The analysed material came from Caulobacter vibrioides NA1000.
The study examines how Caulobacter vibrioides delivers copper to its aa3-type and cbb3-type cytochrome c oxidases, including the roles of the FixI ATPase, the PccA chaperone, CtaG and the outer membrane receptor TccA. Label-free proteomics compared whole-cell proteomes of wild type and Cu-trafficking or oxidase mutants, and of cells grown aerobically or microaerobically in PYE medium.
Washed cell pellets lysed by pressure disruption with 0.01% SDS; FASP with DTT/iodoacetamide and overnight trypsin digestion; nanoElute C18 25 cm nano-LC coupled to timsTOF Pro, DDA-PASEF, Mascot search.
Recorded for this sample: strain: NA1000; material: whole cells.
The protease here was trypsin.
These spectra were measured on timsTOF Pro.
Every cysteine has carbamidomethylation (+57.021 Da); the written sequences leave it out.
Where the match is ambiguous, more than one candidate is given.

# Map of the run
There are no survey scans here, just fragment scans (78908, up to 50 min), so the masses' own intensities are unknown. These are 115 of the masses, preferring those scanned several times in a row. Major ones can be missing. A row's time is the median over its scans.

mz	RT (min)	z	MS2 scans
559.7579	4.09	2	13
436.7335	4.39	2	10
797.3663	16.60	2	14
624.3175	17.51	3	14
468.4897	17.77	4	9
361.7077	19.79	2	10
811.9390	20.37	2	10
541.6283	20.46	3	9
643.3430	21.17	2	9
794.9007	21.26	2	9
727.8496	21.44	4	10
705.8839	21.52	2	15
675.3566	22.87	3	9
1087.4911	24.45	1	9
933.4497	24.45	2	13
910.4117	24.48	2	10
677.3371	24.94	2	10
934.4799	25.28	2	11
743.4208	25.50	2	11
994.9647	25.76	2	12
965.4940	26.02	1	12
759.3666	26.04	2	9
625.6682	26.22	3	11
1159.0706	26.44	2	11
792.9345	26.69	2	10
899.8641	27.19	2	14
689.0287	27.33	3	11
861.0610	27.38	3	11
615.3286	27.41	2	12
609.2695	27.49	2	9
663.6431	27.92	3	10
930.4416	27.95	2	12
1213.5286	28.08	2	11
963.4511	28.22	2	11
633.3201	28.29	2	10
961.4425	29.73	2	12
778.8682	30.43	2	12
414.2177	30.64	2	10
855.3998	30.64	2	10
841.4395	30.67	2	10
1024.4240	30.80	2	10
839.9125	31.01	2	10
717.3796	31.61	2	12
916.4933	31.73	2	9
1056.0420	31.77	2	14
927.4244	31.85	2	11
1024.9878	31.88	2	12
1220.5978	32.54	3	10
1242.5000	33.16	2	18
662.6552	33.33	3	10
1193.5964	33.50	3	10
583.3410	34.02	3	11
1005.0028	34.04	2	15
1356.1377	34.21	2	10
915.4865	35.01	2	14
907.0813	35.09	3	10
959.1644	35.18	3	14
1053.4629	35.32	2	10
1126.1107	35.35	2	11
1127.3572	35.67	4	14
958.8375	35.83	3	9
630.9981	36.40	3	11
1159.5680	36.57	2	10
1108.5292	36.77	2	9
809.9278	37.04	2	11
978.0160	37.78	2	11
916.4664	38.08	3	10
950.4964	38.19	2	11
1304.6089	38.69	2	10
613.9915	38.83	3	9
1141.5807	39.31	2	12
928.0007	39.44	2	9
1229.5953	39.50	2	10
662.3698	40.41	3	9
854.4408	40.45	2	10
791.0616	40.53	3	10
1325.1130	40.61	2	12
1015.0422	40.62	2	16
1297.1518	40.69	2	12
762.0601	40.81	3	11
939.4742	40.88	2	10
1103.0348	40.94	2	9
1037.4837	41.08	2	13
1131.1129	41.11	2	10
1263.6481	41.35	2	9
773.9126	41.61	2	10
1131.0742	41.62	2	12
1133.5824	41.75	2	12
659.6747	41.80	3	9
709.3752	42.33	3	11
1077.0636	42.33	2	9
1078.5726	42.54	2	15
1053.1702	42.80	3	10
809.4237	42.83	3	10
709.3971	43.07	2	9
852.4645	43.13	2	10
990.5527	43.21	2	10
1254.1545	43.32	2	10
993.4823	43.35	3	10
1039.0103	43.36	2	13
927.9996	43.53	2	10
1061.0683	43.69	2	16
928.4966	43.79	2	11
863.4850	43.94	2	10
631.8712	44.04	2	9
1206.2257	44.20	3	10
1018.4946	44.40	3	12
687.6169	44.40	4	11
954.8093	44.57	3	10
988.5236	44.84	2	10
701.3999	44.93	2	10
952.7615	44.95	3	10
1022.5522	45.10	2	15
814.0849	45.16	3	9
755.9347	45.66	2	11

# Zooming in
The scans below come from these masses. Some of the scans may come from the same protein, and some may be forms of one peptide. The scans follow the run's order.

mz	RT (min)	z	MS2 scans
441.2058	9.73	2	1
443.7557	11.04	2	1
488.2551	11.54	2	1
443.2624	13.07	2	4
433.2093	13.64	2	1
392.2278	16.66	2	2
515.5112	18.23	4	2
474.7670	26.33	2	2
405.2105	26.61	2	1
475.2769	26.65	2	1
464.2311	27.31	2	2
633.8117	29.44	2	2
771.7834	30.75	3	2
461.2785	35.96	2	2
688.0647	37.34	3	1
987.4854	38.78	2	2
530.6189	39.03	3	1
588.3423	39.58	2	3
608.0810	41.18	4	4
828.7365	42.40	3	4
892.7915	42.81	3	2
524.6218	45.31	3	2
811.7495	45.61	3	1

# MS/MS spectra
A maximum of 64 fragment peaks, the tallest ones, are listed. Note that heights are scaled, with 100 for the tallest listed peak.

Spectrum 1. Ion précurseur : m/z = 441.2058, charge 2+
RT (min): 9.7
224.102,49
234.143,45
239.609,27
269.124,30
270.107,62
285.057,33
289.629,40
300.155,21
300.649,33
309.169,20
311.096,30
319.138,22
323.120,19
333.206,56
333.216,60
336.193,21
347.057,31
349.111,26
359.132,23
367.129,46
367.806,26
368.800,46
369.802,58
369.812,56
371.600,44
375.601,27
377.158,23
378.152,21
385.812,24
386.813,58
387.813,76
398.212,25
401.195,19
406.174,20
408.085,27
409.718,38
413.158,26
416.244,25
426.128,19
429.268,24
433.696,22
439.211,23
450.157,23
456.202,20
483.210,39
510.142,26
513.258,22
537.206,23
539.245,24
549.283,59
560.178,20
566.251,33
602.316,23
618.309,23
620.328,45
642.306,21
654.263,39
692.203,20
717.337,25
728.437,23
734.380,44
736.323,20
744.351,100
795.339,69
Marked peaks:
234.143,y2+
333.216,y3+
549.283,y5+
620.328,y6+
734.380,y7+
416.244,y4-H2O+
602.316,y6-H2O+
717.337,y7-NH3+
269.124,b3-CH4SO+
Rank 1: M(+15.99)NADTVSK
Certainty: secure
Next best: none close

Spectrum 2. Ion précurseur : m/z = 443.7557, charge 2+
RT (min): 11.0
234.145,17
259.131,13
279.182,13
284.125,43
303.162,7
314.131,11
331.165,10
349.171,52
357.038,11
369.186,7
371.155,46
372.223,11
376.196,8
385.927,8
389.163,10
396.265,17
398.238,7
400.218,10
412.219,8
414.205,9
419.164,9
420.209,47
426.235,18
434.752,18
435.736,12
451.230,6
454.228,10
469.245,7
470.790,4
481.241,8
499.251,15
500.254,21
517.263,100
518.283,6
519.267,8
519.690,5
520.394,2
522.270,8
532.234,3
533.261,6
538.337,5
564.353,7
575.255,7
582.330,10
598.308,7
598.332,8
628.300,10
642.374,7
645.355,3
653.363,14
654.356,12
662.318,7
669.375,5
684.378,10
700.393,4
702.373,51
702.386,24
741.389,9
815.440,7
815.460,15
Marked peaks:
234.145,y2+
349.171,y3+
420.209,y4+
517.263,y5+
259.131,y5++
645.355,y6+
702.373,y7+
815.460,y8+
538.337,b6+
653.363,b7+
331.165,y3-H2O+
499.251,y5-H2O+
684.378,y7-H2O+
434.752,prec-H2O++
284.125,internal PAN(+0.98)
371.155,internal PAN(+0.98)S
412.219,internal KPAN(+0.98)
Rank 1: ALGKPAN(+0.98)SK
Certainty: secure
Next best: none close

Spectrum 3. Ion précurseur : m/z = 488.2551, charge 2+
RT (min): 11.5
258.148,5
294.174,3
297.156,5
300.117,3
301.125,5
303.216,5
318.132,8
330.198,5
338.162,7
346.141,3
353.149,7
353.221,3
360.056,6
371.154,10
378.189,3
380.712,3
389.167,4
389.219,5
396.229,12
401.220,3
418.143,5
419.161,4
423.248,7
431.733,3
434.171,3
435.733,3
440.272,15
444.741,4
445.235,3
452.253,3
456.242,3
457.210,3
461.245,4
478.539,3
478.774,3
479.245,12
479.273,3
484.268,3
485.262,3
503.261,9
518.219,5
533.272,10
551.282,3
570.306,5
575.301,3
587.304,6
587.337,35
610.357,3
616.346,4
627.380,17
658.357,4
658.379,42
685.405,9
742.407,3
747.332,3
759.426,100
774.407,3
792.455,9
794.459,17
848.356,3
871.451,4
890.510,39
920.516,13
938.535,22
Marked peaks:
587.337,y5+
294.174,y5++
658.379,y6+
759.426,y7+
444.741,y8++
318.132,b3+
389.167,b4+
742.407,y7-NH3+
871.451,y8-NH3+
435.733,y8-H2O++
300.117,b3-H2O+
371.154,b4-H2O+
479.245,prec-H2O++
Rank 1: SETAIDALR
Certainty: probable
Next best: none close

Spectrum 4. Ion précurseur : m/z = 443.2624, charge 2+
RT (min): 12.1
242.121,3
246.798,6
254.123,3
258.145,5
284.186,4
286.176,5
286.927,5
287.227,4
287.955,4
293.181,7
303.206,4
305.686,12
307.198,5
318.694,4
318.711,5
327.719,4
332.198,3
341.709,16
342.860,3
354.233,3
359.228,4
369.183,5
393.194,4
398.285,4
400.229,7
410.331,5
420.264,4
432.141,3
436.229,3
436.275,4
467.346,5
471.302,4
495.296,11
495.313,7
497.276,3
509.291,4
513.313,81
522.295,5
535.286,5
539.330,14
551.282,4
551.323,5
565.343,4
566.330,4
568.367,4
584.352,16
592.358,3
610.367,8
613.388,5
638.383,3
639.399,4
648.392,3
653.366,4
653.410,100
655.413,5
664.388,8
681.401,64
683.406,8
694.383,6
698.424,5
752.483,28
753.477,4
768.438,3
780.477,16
Marked peaks:
398.285,b3+
513.313,b4+
610.367,b5+
305.686,b5++
681.401,b6+
780.477,b7+
258.145,y3-H2O+
495.296,b4-H2O+
592.358,b5-H2O+
332.198,b6-H2O++
653.410,a6+
400.229,internal RKD
Rank 1: IRKDPAVS
Certainty: probable
Next best: none close

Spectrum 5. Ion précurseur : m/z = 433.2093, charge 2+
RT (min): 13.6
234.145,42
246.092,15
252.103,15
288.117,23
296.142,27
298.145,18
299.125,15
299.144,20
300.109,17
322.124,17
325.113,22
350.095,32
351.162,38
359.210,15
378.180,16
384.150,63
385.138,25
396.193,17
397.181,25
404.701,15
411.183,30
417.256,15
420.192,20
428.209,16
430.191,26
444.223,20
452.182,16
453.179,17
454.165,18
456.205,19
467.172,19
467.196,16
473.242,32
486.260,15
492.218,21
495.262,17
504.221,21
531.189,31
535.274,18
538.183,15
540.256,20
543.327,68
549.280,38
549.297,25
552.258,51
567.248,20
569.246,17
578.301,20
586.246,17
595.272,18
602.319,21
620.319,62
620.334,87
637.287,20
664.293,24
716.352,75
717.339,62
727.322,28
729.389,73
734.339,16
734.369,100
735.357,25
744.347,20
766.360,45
Compared with scan 1, the neutral mass is about 15.99 Da lighter. Recurring here: scan 1's y2+, y5+, y6+ and y7+.
Marked peaks:
234.145,y2+
549.280,y5+
620.319,y6+
734.369,y7+
246.092,b2+
602.319,y6-H2O+
716.352,y7-H2O+
717.339,y7-NH3+
288.117,internal ADT
Rank 1: MNADTVSK
Certainty: secure
Next best: none close

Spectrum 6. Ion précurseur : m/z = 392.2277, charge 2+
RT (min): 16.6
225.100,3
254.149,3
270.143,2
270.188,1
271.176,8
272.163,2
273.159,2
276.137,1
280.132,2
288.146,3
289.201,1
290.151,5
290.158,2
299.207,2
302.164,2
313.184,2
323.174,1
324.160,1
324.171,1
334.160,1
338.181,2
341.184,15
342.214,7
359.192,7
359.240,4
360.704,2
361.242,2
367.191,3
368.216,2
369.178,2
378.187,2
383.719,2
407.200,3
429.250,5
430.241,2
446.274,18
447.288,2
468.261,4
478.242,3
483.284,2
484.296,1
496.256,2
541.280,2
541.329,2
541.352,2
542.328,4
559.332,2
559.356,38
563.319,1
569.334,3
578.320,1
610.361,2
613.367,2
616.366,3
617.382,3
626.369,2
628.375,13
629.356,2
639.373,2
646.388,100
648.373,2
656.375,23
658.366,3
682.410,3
Marked peaks:
359.240,y3+
446.274,y4+
559.356,y5+
646.388,y6+
225.100,b2+
338.181,b3+
496.256,b5+
271.176,y2-NH3+
342.214,y3-NH3+
429.250,y4-NH3+
541.352,y5-H2O+
542.328,y5-NH3+
628.375,y6-H2O+
629.356,y6-NH3+
407.200,b4-H2O+
478.242,b5-H2O+
383.719,prec-NH3++
359.192,internal SLSA
Rank 1: HSLSALR
Certainty: secure
Next best: none close

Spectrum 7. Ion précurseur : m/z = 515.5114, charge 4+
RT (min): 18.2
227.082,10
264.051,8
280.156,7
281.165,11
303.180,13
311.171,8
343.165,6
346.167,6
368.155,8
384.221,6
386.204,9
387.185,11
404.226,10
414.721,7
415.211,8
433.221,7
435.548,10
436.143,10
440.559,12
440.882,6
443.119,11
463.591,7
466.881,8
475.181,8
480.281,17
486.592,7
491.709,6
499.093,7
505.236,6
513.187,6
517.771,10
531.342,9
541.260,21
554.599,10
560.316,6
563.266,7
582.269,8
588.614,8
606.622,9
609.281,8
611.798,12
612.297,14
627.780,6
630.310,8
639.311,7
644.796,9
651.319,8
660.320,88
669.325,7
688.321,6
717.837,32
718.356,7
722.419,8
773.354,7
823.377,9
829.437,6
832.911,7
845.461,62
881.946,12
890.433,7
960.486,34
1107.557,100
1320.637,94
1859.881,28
Marked peaks:
303.180,y2+
845.461,y6+
960.486,y7+
1107.557,y8+
611.798,y9++
660.320,y10++
717.837,y11++
554.599,y13+++
1859.881,y15+
414.721,y6-NH3++
651.319,y10-H2O++
773.354,y12-NH3++
480.281,b5-NH3+
541.260,b10-H2O++
475.181,internal DPDF
612.297,y9++ isotope
Rank 1: AKPTVQDPDFDKREEQR
Certainty: secure
Next best: none close

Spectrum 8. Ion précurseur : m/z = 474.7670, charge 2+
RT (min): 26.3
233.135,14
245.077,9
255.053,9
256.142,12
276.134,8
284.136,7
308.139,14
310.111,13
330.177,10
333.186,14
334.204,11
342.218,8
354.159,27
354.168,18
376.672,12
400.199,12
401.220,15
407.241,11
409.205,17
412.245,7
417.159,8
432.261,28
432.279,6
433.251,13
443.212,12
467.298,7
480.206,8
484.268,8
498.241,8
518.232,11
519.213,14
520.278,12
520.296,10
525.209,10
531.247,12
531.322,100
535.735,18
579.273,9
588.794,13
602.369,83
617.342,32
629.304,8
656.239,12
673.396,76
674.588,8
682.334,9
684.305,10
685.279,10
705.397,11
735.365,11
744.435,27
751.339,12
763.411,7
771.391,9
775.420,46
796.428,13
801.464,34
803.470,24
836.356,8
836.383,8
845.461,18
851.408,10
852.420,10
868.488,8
Marked peaks:
333.186,y3+
432.261,y4+
531.322,y5+
602.369,y6+
673.396,y7+
744.435,y8+
801.464,y9+
276.134,b3+
400.199,b5-H2O+
Rank 1: FGAAAVVTGR
Certainty: secure
Next best: none close

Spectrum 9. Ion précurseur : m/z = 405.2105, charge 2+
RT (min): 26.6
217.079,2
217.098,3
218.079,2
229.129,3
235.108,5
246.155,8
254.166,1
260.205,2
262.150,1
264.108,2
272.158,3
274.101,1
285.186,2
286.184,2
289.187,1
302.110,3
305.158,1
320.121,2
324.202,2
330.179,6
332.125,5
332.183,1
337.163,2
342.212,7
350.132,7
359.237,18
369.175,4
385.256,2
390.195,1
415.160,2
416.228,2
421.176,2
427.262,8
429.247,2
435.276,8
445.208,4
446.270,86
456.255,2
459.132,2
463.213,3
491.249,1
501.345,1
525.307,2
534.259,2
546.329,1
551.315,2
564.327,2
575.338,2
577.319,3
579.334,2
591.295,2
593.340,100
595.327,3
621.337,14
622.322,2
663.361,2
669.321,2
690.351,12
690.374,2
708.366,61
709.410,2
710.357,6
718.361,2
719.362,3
Marked peaks:
246.155,y2+
359.237,y3+
446.270,y4+
593.340,y5+
708.366,y6+
217.079,b2+
229.129,y2-NH3+
342.212,y3-NH3+
429.247,y4-NH3+
575.338,y5-H2O+
690.351,y6-H2O+
217.098,internal FS-H2O
235.108,internal FS
272.158,internal SLA
332.125,internal DFS-H2O
350.132,internal DFS
463.213,internal DFSL
Rank 1: TDFSLAR
Certainty: secure
Next best: none close

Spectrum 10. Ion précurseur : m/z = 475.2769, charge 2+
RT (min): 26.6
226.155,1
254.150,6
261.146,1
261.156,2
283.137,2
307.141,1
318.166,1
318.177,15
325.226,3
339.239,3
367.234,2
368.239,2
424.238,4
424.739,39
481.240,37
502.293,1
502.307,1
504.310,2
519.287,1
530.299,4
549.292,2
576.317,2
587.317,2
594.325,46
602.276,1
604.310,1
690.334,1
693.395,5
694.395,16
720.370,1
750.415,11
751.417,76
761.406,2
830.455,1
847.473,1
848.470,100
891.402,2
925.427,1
Marked peaks: none
Rank 1: no confident match
Seems to contain ions of: VPGVLYGGGK, charge 2, m/z 473.77; its peaks: b3+ 254.150, y3+ 261.156, y4+ 318.177, y5+ 481.240, y6+ 594.325, y7+ 693.395, y8+ 750.415, y9+ 847.473

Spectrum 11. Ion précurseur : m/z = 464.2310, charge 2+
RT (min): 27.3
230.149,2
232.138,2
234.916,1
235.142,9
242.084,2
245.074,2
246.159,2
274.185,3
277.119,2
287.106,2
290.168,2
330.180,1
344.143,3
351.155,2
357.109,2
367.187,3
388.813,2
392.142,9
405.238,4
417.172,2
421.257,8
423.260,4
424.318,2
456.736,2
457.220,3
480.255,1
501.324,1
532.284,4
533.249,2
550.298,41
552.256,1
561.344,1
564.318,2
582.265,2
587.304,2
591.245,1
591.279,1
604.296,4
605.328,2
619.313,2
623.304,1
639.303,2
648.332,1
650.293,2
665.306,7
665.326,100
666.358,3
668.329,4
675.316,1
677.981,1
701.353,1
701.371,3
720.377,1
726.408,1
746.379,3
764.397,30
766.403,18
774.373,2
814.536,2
Marked peaks:
274.185,y2+
421.257,y3+
550.298,y4+
665.326,y5+
764.397,y6+
532.284,y4-H2O+
746.379,y6-H2O+
235.142,a2+
277.119,internal EF
344.143,internal VDE
Rank 1: YVDEFVR
Certainty: secure
Next best: none close

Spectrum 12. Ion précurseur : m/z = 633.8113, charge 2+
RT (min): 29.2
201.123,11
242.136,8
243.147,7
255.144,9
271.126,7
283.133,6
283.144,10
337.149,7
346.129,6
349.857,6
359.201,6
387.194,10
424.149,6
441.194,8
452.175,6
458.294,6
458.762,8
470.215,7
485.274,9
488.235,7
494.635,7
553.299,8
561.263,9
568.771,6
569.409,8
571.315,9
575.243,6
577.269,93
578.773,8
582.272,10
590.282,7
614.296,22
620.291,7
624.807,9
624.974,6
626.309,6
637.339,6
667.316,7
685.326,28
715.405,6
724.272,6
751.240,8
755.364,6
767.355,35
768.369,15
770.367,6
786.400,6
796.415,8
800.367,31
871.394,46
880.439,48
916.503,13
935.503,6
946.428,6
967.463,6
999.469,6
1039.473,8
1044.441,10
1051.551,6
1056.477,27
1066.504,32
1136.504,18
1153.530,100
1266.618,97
Marked peaks:
614.296,y4+
685.326,y5+
800.367,y6+
871.394,y7+
999.469,y8+
1056.477,y9+
1153.530,y10+
577.269,y10++
667.316,y5-H2O+
1136.504,y10-NH3+
946.428,b9-NH3+
624.807,prec-H2O++
1266.618,prec+
Rank 1: LPGQAN(+0.98)AFYER
Certainty: secure
Next best: none close

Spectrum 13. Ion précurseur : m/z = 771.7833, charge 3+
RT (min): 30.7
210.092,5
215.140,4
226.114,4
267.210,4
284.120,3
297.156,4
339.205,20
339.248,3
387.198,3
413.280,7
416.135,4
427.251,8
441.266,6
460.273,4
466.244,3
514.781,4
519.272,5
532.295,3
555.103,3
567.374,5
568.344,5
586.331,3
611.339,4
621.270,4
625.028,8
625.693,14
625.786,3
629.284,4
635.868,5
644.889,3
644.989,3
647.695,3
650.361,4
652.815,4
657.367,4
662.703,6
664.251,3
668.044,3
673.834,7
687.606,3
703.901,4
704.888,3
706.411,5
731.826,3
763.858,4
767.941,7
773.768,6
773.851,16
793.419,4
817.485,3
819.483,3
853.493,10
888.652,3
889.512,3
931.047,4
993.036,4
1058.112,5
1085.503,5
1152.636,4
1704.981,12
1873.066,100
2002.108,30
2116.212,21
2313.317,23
Marked peaks:
387.198,y3+
586.331,y5+
657.367,y6+
853.493,y8+
427.251,y8++
703.901,y14++
767.941,y15++
817.485,y16++
1704.981,y17+
1873.066,y19+
2002.108,y20+
668.044,y20+++
1058.112,y21++
441.266,b4+
993.036,y20-NH3++
413.280,a4+
339.205,internal PAAV
Rank 1: VVLEPAAVKPGAQVTPVAAKPDR
Certainty: secure
Next best: none close

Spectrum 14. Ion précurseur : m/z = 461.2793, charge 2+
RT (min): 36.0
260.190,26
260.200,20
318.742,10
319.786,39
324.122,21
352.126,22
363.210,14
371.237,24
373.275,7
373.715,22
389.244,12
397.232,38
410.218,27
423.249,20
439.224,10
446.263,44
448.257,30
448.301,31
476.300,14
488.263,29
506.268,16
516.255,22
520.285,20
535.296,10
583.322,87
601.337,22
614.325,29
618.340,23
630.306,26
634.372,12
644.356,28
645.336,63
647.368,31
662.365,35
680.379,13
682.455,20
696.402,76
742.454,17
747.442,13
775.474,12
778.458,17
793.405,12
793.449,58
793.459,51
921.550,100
Marked peaks:
260.200,y2+
389.244,y3+
446.263,y4+
583.322,y5+
696.402,y6+
793.459,y7+
397.232,y7++
476.300,b4+
662.365,b6+
644.356,b6-H2O+
645.336,b6-NH3+
634.372,a6+
921.550,prec+
Rank 1: KPLHGEIK
Certainty: secure
Next best: none close

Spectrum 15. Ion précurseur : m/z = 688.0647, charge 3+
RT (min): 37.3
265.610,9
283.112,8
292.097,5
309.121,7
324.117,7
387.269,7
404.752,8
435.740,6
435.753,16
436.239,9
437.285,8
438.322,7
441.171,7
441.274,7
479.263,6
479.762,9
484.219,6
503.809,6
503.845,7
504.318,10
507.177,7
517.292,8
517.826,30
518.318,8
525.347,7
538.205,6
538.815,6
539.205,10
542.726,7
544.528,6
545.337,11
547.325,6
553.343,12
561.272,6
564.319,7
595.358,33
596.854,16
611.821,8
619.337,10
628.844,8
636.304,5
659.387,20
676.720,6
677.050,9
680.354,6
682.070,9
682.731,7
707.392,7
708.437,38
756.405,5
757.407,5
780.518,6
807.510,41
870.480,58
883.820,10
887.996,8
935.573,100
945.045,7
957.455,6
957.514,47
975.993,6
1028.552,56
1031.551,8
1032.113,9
Marked peaks:
387.269,y3+
659.387,y6+
870.480,y8+
435.740,y8++
957.514,y9+
479.263,y9++
1028.552,y10+
564.319,y11++
595.358,b5+
708.437,b6+
807.510,b7+
935.573,b8+
517.826,b9++
553.343,b10++
596.854,b11++
756.405,y7-NH3+
619.337,y12-H2O++
682.070,prec-H2O+++
484.219,internal PNSGQ
Rank 1: VRPLELVQVASPNSGQIVR
Certainty: secure
Next best: none close

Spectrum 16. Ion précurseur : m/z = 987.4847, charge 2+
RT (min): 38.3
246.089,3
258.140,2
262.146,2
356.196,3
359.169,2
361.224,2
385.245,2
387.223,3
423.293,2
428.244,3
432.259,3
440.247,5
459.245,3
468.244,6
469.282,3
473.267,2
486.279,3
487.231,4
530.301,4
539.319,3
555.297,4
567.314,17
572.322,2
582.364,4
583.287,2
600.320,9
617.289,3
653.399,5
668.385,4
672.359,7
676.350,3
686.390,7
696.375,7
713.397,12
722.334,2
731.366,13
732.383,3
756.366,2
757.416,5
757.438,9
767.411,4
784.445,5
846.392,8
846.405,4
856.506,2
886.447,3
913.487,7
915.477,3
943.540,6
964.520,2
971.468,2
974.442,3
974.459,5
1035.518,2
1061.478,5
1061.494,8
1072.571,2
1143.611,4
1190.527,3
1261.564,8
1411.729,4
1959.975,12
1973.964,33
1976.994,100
Marked peaks:
361.224,y3+
432.259,y4+
731.366,y7+
846.392,y8+
974.459,y9+
1061.478,y10+
1190.527,y11+
1261.564,y12+
246.089,b2+
359.169,b3+
487.231,b4+
600.320,b5+
713.397,b6+
784.445,b7+
913.487,b8+
617.289,y6-NH3+
583.287,b5-NH3+
696.375,b6-NH3+
767.411,b7-NH3+
572.322,a5+
1973.964,prec+
Rank 1: MNLQLLAESQDPSDAVSR
Certainty: secure
Next best: none close

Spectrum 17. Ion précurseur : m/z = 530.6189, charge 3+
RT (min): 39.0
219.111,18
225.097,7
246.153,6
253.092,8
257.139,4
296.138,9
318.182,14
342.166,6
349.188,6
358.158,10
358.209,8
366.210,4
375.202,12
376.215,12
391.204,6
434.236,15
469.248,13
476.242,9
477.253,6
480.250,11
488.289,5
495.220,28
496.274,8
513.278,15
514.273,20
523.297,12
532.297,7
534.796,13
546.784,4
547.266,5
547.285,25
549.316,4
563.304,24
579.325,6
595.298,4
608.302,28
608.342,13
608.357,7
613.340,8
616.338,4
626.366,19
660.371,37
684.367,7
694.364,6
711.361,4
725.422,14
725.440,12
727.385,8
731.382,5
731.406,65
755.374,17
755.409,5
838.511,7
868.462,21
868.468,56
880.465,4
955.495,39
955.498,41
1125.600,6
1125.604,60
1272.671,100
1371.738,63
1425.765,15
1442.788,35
Marked peaks:
246.153,y2+
375.202,y3+
476.242,y4+
547.285,y5+
660.371,y6+
731.406,y7+
366.210,y7++
868.462,y8+
955.495,y9+
534.796,y10++
1125.600,y11+
563.304,y11++
1272.671,y12+
1371.738,y13+
1442.788,y14+
219.111,b2+
318.182,b3+
608.342,b12++
469.248,y9-H2O++
1425.765,y14-NH3+
513.278,b10-H2O++
225.097,internal SH
296.138,internal SHA
Rank 1: FAVFGLSHALATEAR
Certainty: secure
Next best: none close

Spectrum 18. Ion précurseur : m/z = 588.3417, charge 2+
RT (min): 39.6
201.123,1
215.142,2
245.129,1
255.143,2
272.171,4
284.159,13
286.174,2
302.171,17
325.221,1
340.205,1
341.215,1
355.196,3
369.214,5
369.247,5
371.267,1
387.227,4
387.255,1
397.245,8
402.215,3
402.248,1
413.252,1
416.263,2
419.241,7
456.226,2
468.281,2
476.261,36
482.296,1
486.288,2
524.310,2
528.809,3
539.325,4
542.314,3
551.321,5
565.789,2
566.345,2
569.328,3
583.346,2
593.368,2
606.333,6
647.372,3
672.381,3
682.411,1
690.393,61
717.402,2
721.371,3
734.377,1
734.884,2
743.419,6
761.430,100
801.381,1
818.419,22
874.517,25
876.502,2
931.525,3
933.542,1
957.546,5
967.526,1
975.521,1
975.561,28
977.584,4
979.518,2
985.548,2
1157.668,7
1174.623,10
Marked peaks:
272.171,y2+
419.241,y3+
476.261,y4+
690.393,y6+
761.430,y7+
874.517,y8+
975.561,y9+
201.123,b2+
302.171,b3+
486.288,b5+
255.143,y2-NH3+
402.215,y3-NH3+
672.381,y6-H2O+
743.419,y7-H2O+
957.546,y9-H2O+
528.809,y10-H2O++
284.159,b3-H2O+
397.245,b4-H2O+
468.281,b5-H2O+
569.328,b6-H2O+
682.411,b7-H2O+
245.129,internal FP
286.174,internal TIA
Rank 1: TVTIATLGFPR
Certainty: secure
Next best: none close

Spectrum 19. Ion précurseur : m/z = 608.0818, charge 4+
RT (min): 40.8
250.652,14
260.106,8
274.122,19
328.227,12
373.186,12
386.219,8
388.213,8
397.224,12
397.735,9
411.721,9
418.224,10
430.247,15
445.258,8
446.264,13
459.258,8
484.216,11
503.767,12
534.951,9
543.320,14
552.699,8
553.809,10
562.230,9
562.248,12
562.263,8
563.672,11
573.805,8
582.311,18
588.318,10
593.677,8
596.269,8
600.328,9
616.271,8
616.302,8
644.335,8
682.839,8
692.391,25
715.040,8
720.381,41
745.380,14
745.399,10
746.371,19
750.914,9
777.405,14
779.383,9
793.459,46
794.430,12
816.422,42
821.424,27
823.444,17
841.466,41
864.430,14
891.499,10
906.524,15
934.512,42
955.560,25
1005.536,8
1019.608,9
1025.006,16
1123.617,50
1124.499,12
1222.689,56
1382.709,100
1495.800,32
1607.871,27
Marked peaks:
446.264,y4+
793.459,y7+
1123.617,y10+
1222.689,y11+
1382.709,y12+
1495.800,y13+
250.652,b4++
720.381,b6+
821.424,b7+
934.512,b8+
1005.536,y18-NH3++
386.219,b3-NH3+
746.371,b13-NH3++
692.391,a6+
906.524,a8+
260.106,internal CV
274.122,internal LC
Rank 1: FRVPYGTLLCVSDKPLHGEIK
Certainty: probable
Next best: none close
Further peaks fit a co-eluting peptide: STNDTLLLFATGQSGAPK, charge 3, m/z 607.65; its peaks: y5+ 459.258, y7+ 644.335, y8+ 745.380, y9+ 816.422

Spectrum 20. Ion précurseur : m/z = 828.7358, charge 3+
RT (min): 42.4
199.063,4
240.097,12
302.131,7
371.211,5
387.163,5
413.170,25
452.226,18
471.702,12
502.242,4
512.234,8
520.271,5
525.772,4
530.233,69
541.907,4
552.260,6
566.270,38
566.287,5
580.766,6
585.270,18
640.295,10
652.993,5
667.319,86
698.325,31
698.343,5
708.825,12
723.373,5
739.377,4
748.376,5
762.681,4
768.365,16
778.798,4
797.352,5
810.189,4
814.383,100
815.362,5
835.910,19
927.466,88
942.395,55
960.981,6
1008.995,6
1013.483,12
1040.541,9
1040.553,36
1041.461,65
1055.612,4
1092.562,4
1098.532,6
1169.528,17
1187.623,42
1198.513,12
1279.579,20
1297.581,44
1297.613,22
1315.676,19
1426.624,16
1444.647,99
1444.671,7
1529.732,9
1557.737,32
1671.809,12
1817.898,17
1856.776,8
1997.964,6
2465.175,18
Marked peaks:
452.226,y3+
566.270,y4+
667.319,y5+
814.383,y6+
927.466,y7+
1040.553,y8+
1187.623,y9+
1315.676,y10+
530.233,b5+
698.325,b7+
942.395,b9+
471.702,b9++
1041.461,b10+
1169.528,b11+
585.270,b11++
1297.581,b12+
1444.647,b13+
1557.737,b14+
835.910,b15++
1817.898,b16+
1098.532,b19++
797.352,y6-NH3+
512.234,b5-H2O+
1279.579,b12-H2O+
640.295,b12-H2O++
1426.624,b13-H2O+
502.242,a5+
1529.732,a14+
413.170,internal PAED
Rank 1: HYTGAPAEDVQQFILFTNYNR
Certainty: secure
Next best: none close

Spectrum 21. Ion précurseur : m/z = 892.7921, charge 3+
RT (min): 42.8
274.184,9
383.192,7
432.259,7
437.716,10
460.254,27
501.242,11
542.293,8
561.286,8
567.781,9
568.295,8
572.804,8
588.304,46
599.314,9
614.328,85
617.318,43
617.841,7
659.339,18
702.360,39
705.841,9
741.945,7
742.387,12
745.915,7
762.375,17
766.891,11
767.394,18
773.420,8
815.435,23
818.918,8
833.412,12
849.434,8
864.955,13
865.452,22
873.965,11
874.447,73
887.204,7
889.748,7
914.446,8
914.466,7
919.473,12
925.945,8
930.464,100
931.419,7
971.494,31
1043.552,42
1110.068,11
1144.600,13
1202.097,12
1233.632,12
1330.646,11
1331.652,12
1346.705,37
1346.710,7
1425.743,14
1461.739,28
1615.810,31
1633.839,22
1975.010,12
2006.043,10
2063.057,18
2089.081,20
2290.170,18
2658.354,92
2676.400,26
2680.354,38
Marked peaks:
274.184,y2+
460.254,y4+
588.304,y5+
702.360,y6+
815.435,y7+
930.464,y8+
1043.552,y9+
1144.600,y10+
572.804,y10++
1330.646,y12+
2063.057,y18+
501.242,b4+
614.328,b5+
874.447,b7+
437.716,b7++
971.494,b8+
567.781,b9++
1233.632,b10+
617.318,b10++
1346.710,b11+
1461.739,b12+
766.891,b13++
1633.839,b14+
873.965,b15++
1975.010,b17+
2089.081,b18+
1202.097,b21++
599.314,y11-H2O++
1425.743,y13-H2O+
1615.810,b14-H2O+
864.955,b15-H2O++
865.452,b15-NH3++
659.339,internal PYVLDA
767.394,b13++ isotope
1331.652,y12+ isotope
Rank 1: SRQEIPYPYVLDATIDLNQADVR
Certainty: secure
Next best: none close

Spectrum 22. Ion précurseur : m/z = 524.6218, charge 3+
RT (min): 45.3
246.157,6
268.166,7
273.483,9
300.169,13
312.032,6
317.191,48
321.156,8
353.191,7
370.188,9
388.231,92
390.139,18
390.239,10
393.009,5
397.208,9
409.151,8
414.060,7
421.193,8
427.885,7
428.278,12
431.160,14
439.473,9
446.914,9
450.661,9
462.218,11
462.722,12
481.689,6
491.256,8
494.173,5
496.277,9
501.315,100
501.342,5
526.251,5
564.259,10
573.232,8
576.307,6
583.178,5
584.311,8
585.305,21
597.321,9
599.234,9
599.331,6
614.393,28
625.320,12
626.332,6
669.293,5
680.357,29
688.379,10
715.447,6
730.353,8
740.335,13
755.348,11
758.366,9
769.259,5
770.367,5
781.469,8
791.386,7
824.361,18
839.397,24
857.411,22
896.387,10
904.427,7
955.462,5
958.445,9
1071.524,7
Marked peaks:
246.157,y2+
317.191,y3+
388.231,y4+
501.315,y5+
614.393,y6+
715.447,y7+
268.166,b3+
496.277,b5+
625.320,b6+
857.411,b8+
958.445,b9+
300.169,y3-NH3+
839.397,b8-H2O+
597.321,a6+
397.208,internal PAVE
526.251,internal PAVEE
Rank 1: VPAVEEMTTLLAAAR
Certainty: secure
Next best: none close

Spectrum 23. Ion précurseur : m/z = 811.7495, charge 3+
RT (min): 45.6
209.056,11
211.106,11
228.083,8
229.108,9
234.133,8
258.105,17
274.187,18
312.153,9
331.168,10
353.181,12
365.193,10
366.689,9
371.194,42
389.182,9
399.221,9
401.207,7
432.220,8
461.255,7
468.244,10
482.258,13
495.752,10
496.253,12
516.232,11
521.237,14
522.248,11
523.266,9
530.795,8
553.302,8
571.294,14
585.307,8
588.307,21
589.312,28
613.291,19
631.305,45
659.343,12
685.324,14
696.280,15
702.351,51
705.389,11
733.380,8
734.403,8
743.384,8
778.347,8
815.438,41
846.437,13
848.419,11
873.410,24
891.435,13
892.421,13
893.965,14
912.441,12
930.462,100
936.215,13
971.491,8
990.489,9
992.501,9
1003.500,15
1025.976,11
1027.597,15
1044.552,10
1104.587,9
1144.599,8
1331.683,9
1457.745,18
Compared with scan 21, the neutral mass is about 243.13 Da lighter. Shared peaks include that scan's y2+, y5+, y6+, y7+, y8+ and y10+. Shifted by that mass: that scan's b5+ to 371.194 (b3+ here), b7+ to 631.305 (b5+ here), b10+ to 990.489 (b8+ here).
Marked peaks:
274.187,y2+
588.307,y5+
702.351,y6+
815.438,y7+
930.462,y8+
1144.599,y10+
258.105,b2+
371.194,b3+
468.244,b4+
631.305,b5+
891.435,b7+
990.489,b8+
685.324,y6-NH3+
399.221,y7-H2O++
912.441,y8-H2O+
353.181,b3-H2O+
613.291,b5-H2O+
873.410,b7-H2O+
521.237,internal PYPY
659.343,internal PYVLDA
Rank 1: QEIPYPYVLDATIDLNQADVR
Certainty: secure
Next best: none close

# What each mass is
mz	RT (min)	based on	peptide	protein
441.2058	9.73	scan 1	M(+15.99)NADTVSK	Cytidine deaminase (A0A0H3CBF2)
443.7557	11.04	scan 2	ALGKPAN(+0.98)SK	Uncharacterized protein (A0A0H3C6P2)
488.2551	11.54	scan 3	SETAIDALR	dinB
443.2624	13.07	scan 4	IRKDPAVS	D-xylose 1-dehydrogenase (A0A0H3CBY5)
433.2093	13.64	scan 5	MNADTVSK	Cytidine deaminase (A0A0H3CBF2)
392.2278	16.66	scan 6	HSLSALR	amn
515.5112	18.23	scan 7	AKPTVQDPDFDKREEQR	Uncharacterized protein (A0A0H3C6P2)
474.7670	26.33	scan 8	FGAAAVVTGR	dinB
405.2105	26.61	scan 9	TDFSLAR	amn
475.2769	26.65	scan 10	no label	-
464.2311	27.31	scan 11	YVDEFVR	amn
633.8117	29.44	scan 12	LPGQAN(+0.98)AFYER	amn
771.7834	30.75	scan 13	VVLEPAAVKPGAQVTPVAAKPDR	RND family efflux transporter, MFP subunit (A0A0H3C6V7)
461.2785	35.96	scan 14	KPLHGEIK	amn
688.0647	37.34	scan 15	VRPLELVQVASPNSGQIVR	RND family efflux transporter, MFP subunit (A0A0H3C6V7)
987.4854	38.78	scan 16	MNLQLLAESQDPSDAVSR	Hydrolase, nudix family (A0A0H3CAK3)
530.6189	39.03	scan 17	FAVFGLSHALATEAR	D-xylose 1-dehydrogenase (A0A0H3CBY5)
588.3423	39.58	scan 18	TVTIATLGFPR	metE
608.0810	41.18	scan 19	FRVPYGTLLCVSDKPLHGEIK	amn
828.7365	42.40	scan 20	HYTGAPAEDVQQFILFTNYNR	amn
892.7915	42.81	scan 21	SRQEIPYPYVLDATIDLNQADVR	amn
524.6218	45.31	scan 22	VPAVEEMTTLLAAAR	metE
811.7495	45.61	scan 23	QEIPYPYVLDATIDLNQADVR	amn

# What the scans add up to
- Scans 2 and 7: 2 peptides of Uncharacterized protein (CCNA_00375, A0A0H3C6P2). These scans cover residues 29-45 and 109-117 of its 129 residues.
- Scans 3 and 8: 2 peptides of DNA polymerase IV (dinB, Q9A5I1). These scans cover residues 378-386 and 389-398 of its 403 residues.
- Scans 4 and 17: 2 peptides of D-xylose 1-dehydrogenase (CCNA_03279, A0A0H3CBY5). These scans cover residues 162-176 and 271-278 of its 278 residues.
- Scans 6, 9, 11, 12, 14, 19, 20, 21 and 23: 9 peptides of AMP nucleosidase (amn, A0A0H3C461). These scans cover residues 114-136, 179-185, 188-215, 387-393 and 416-447 of its 484 residues.
- Scans 13 and 15: 2 peptides of RND family efflux transporter, MFP subunit (CCNA_00979, A0A0H3C6V7). These scans cover residues 54-72 and 336-358 of its 358 residues.
- Scans 18 and 22: 2 peptides of 5-methyltetrahydropteroyltriglutamate--homocysteine methyltransferase (metE, Q9AAW1). These scans cover residues 2-12 and 722-736 of its 777 residues.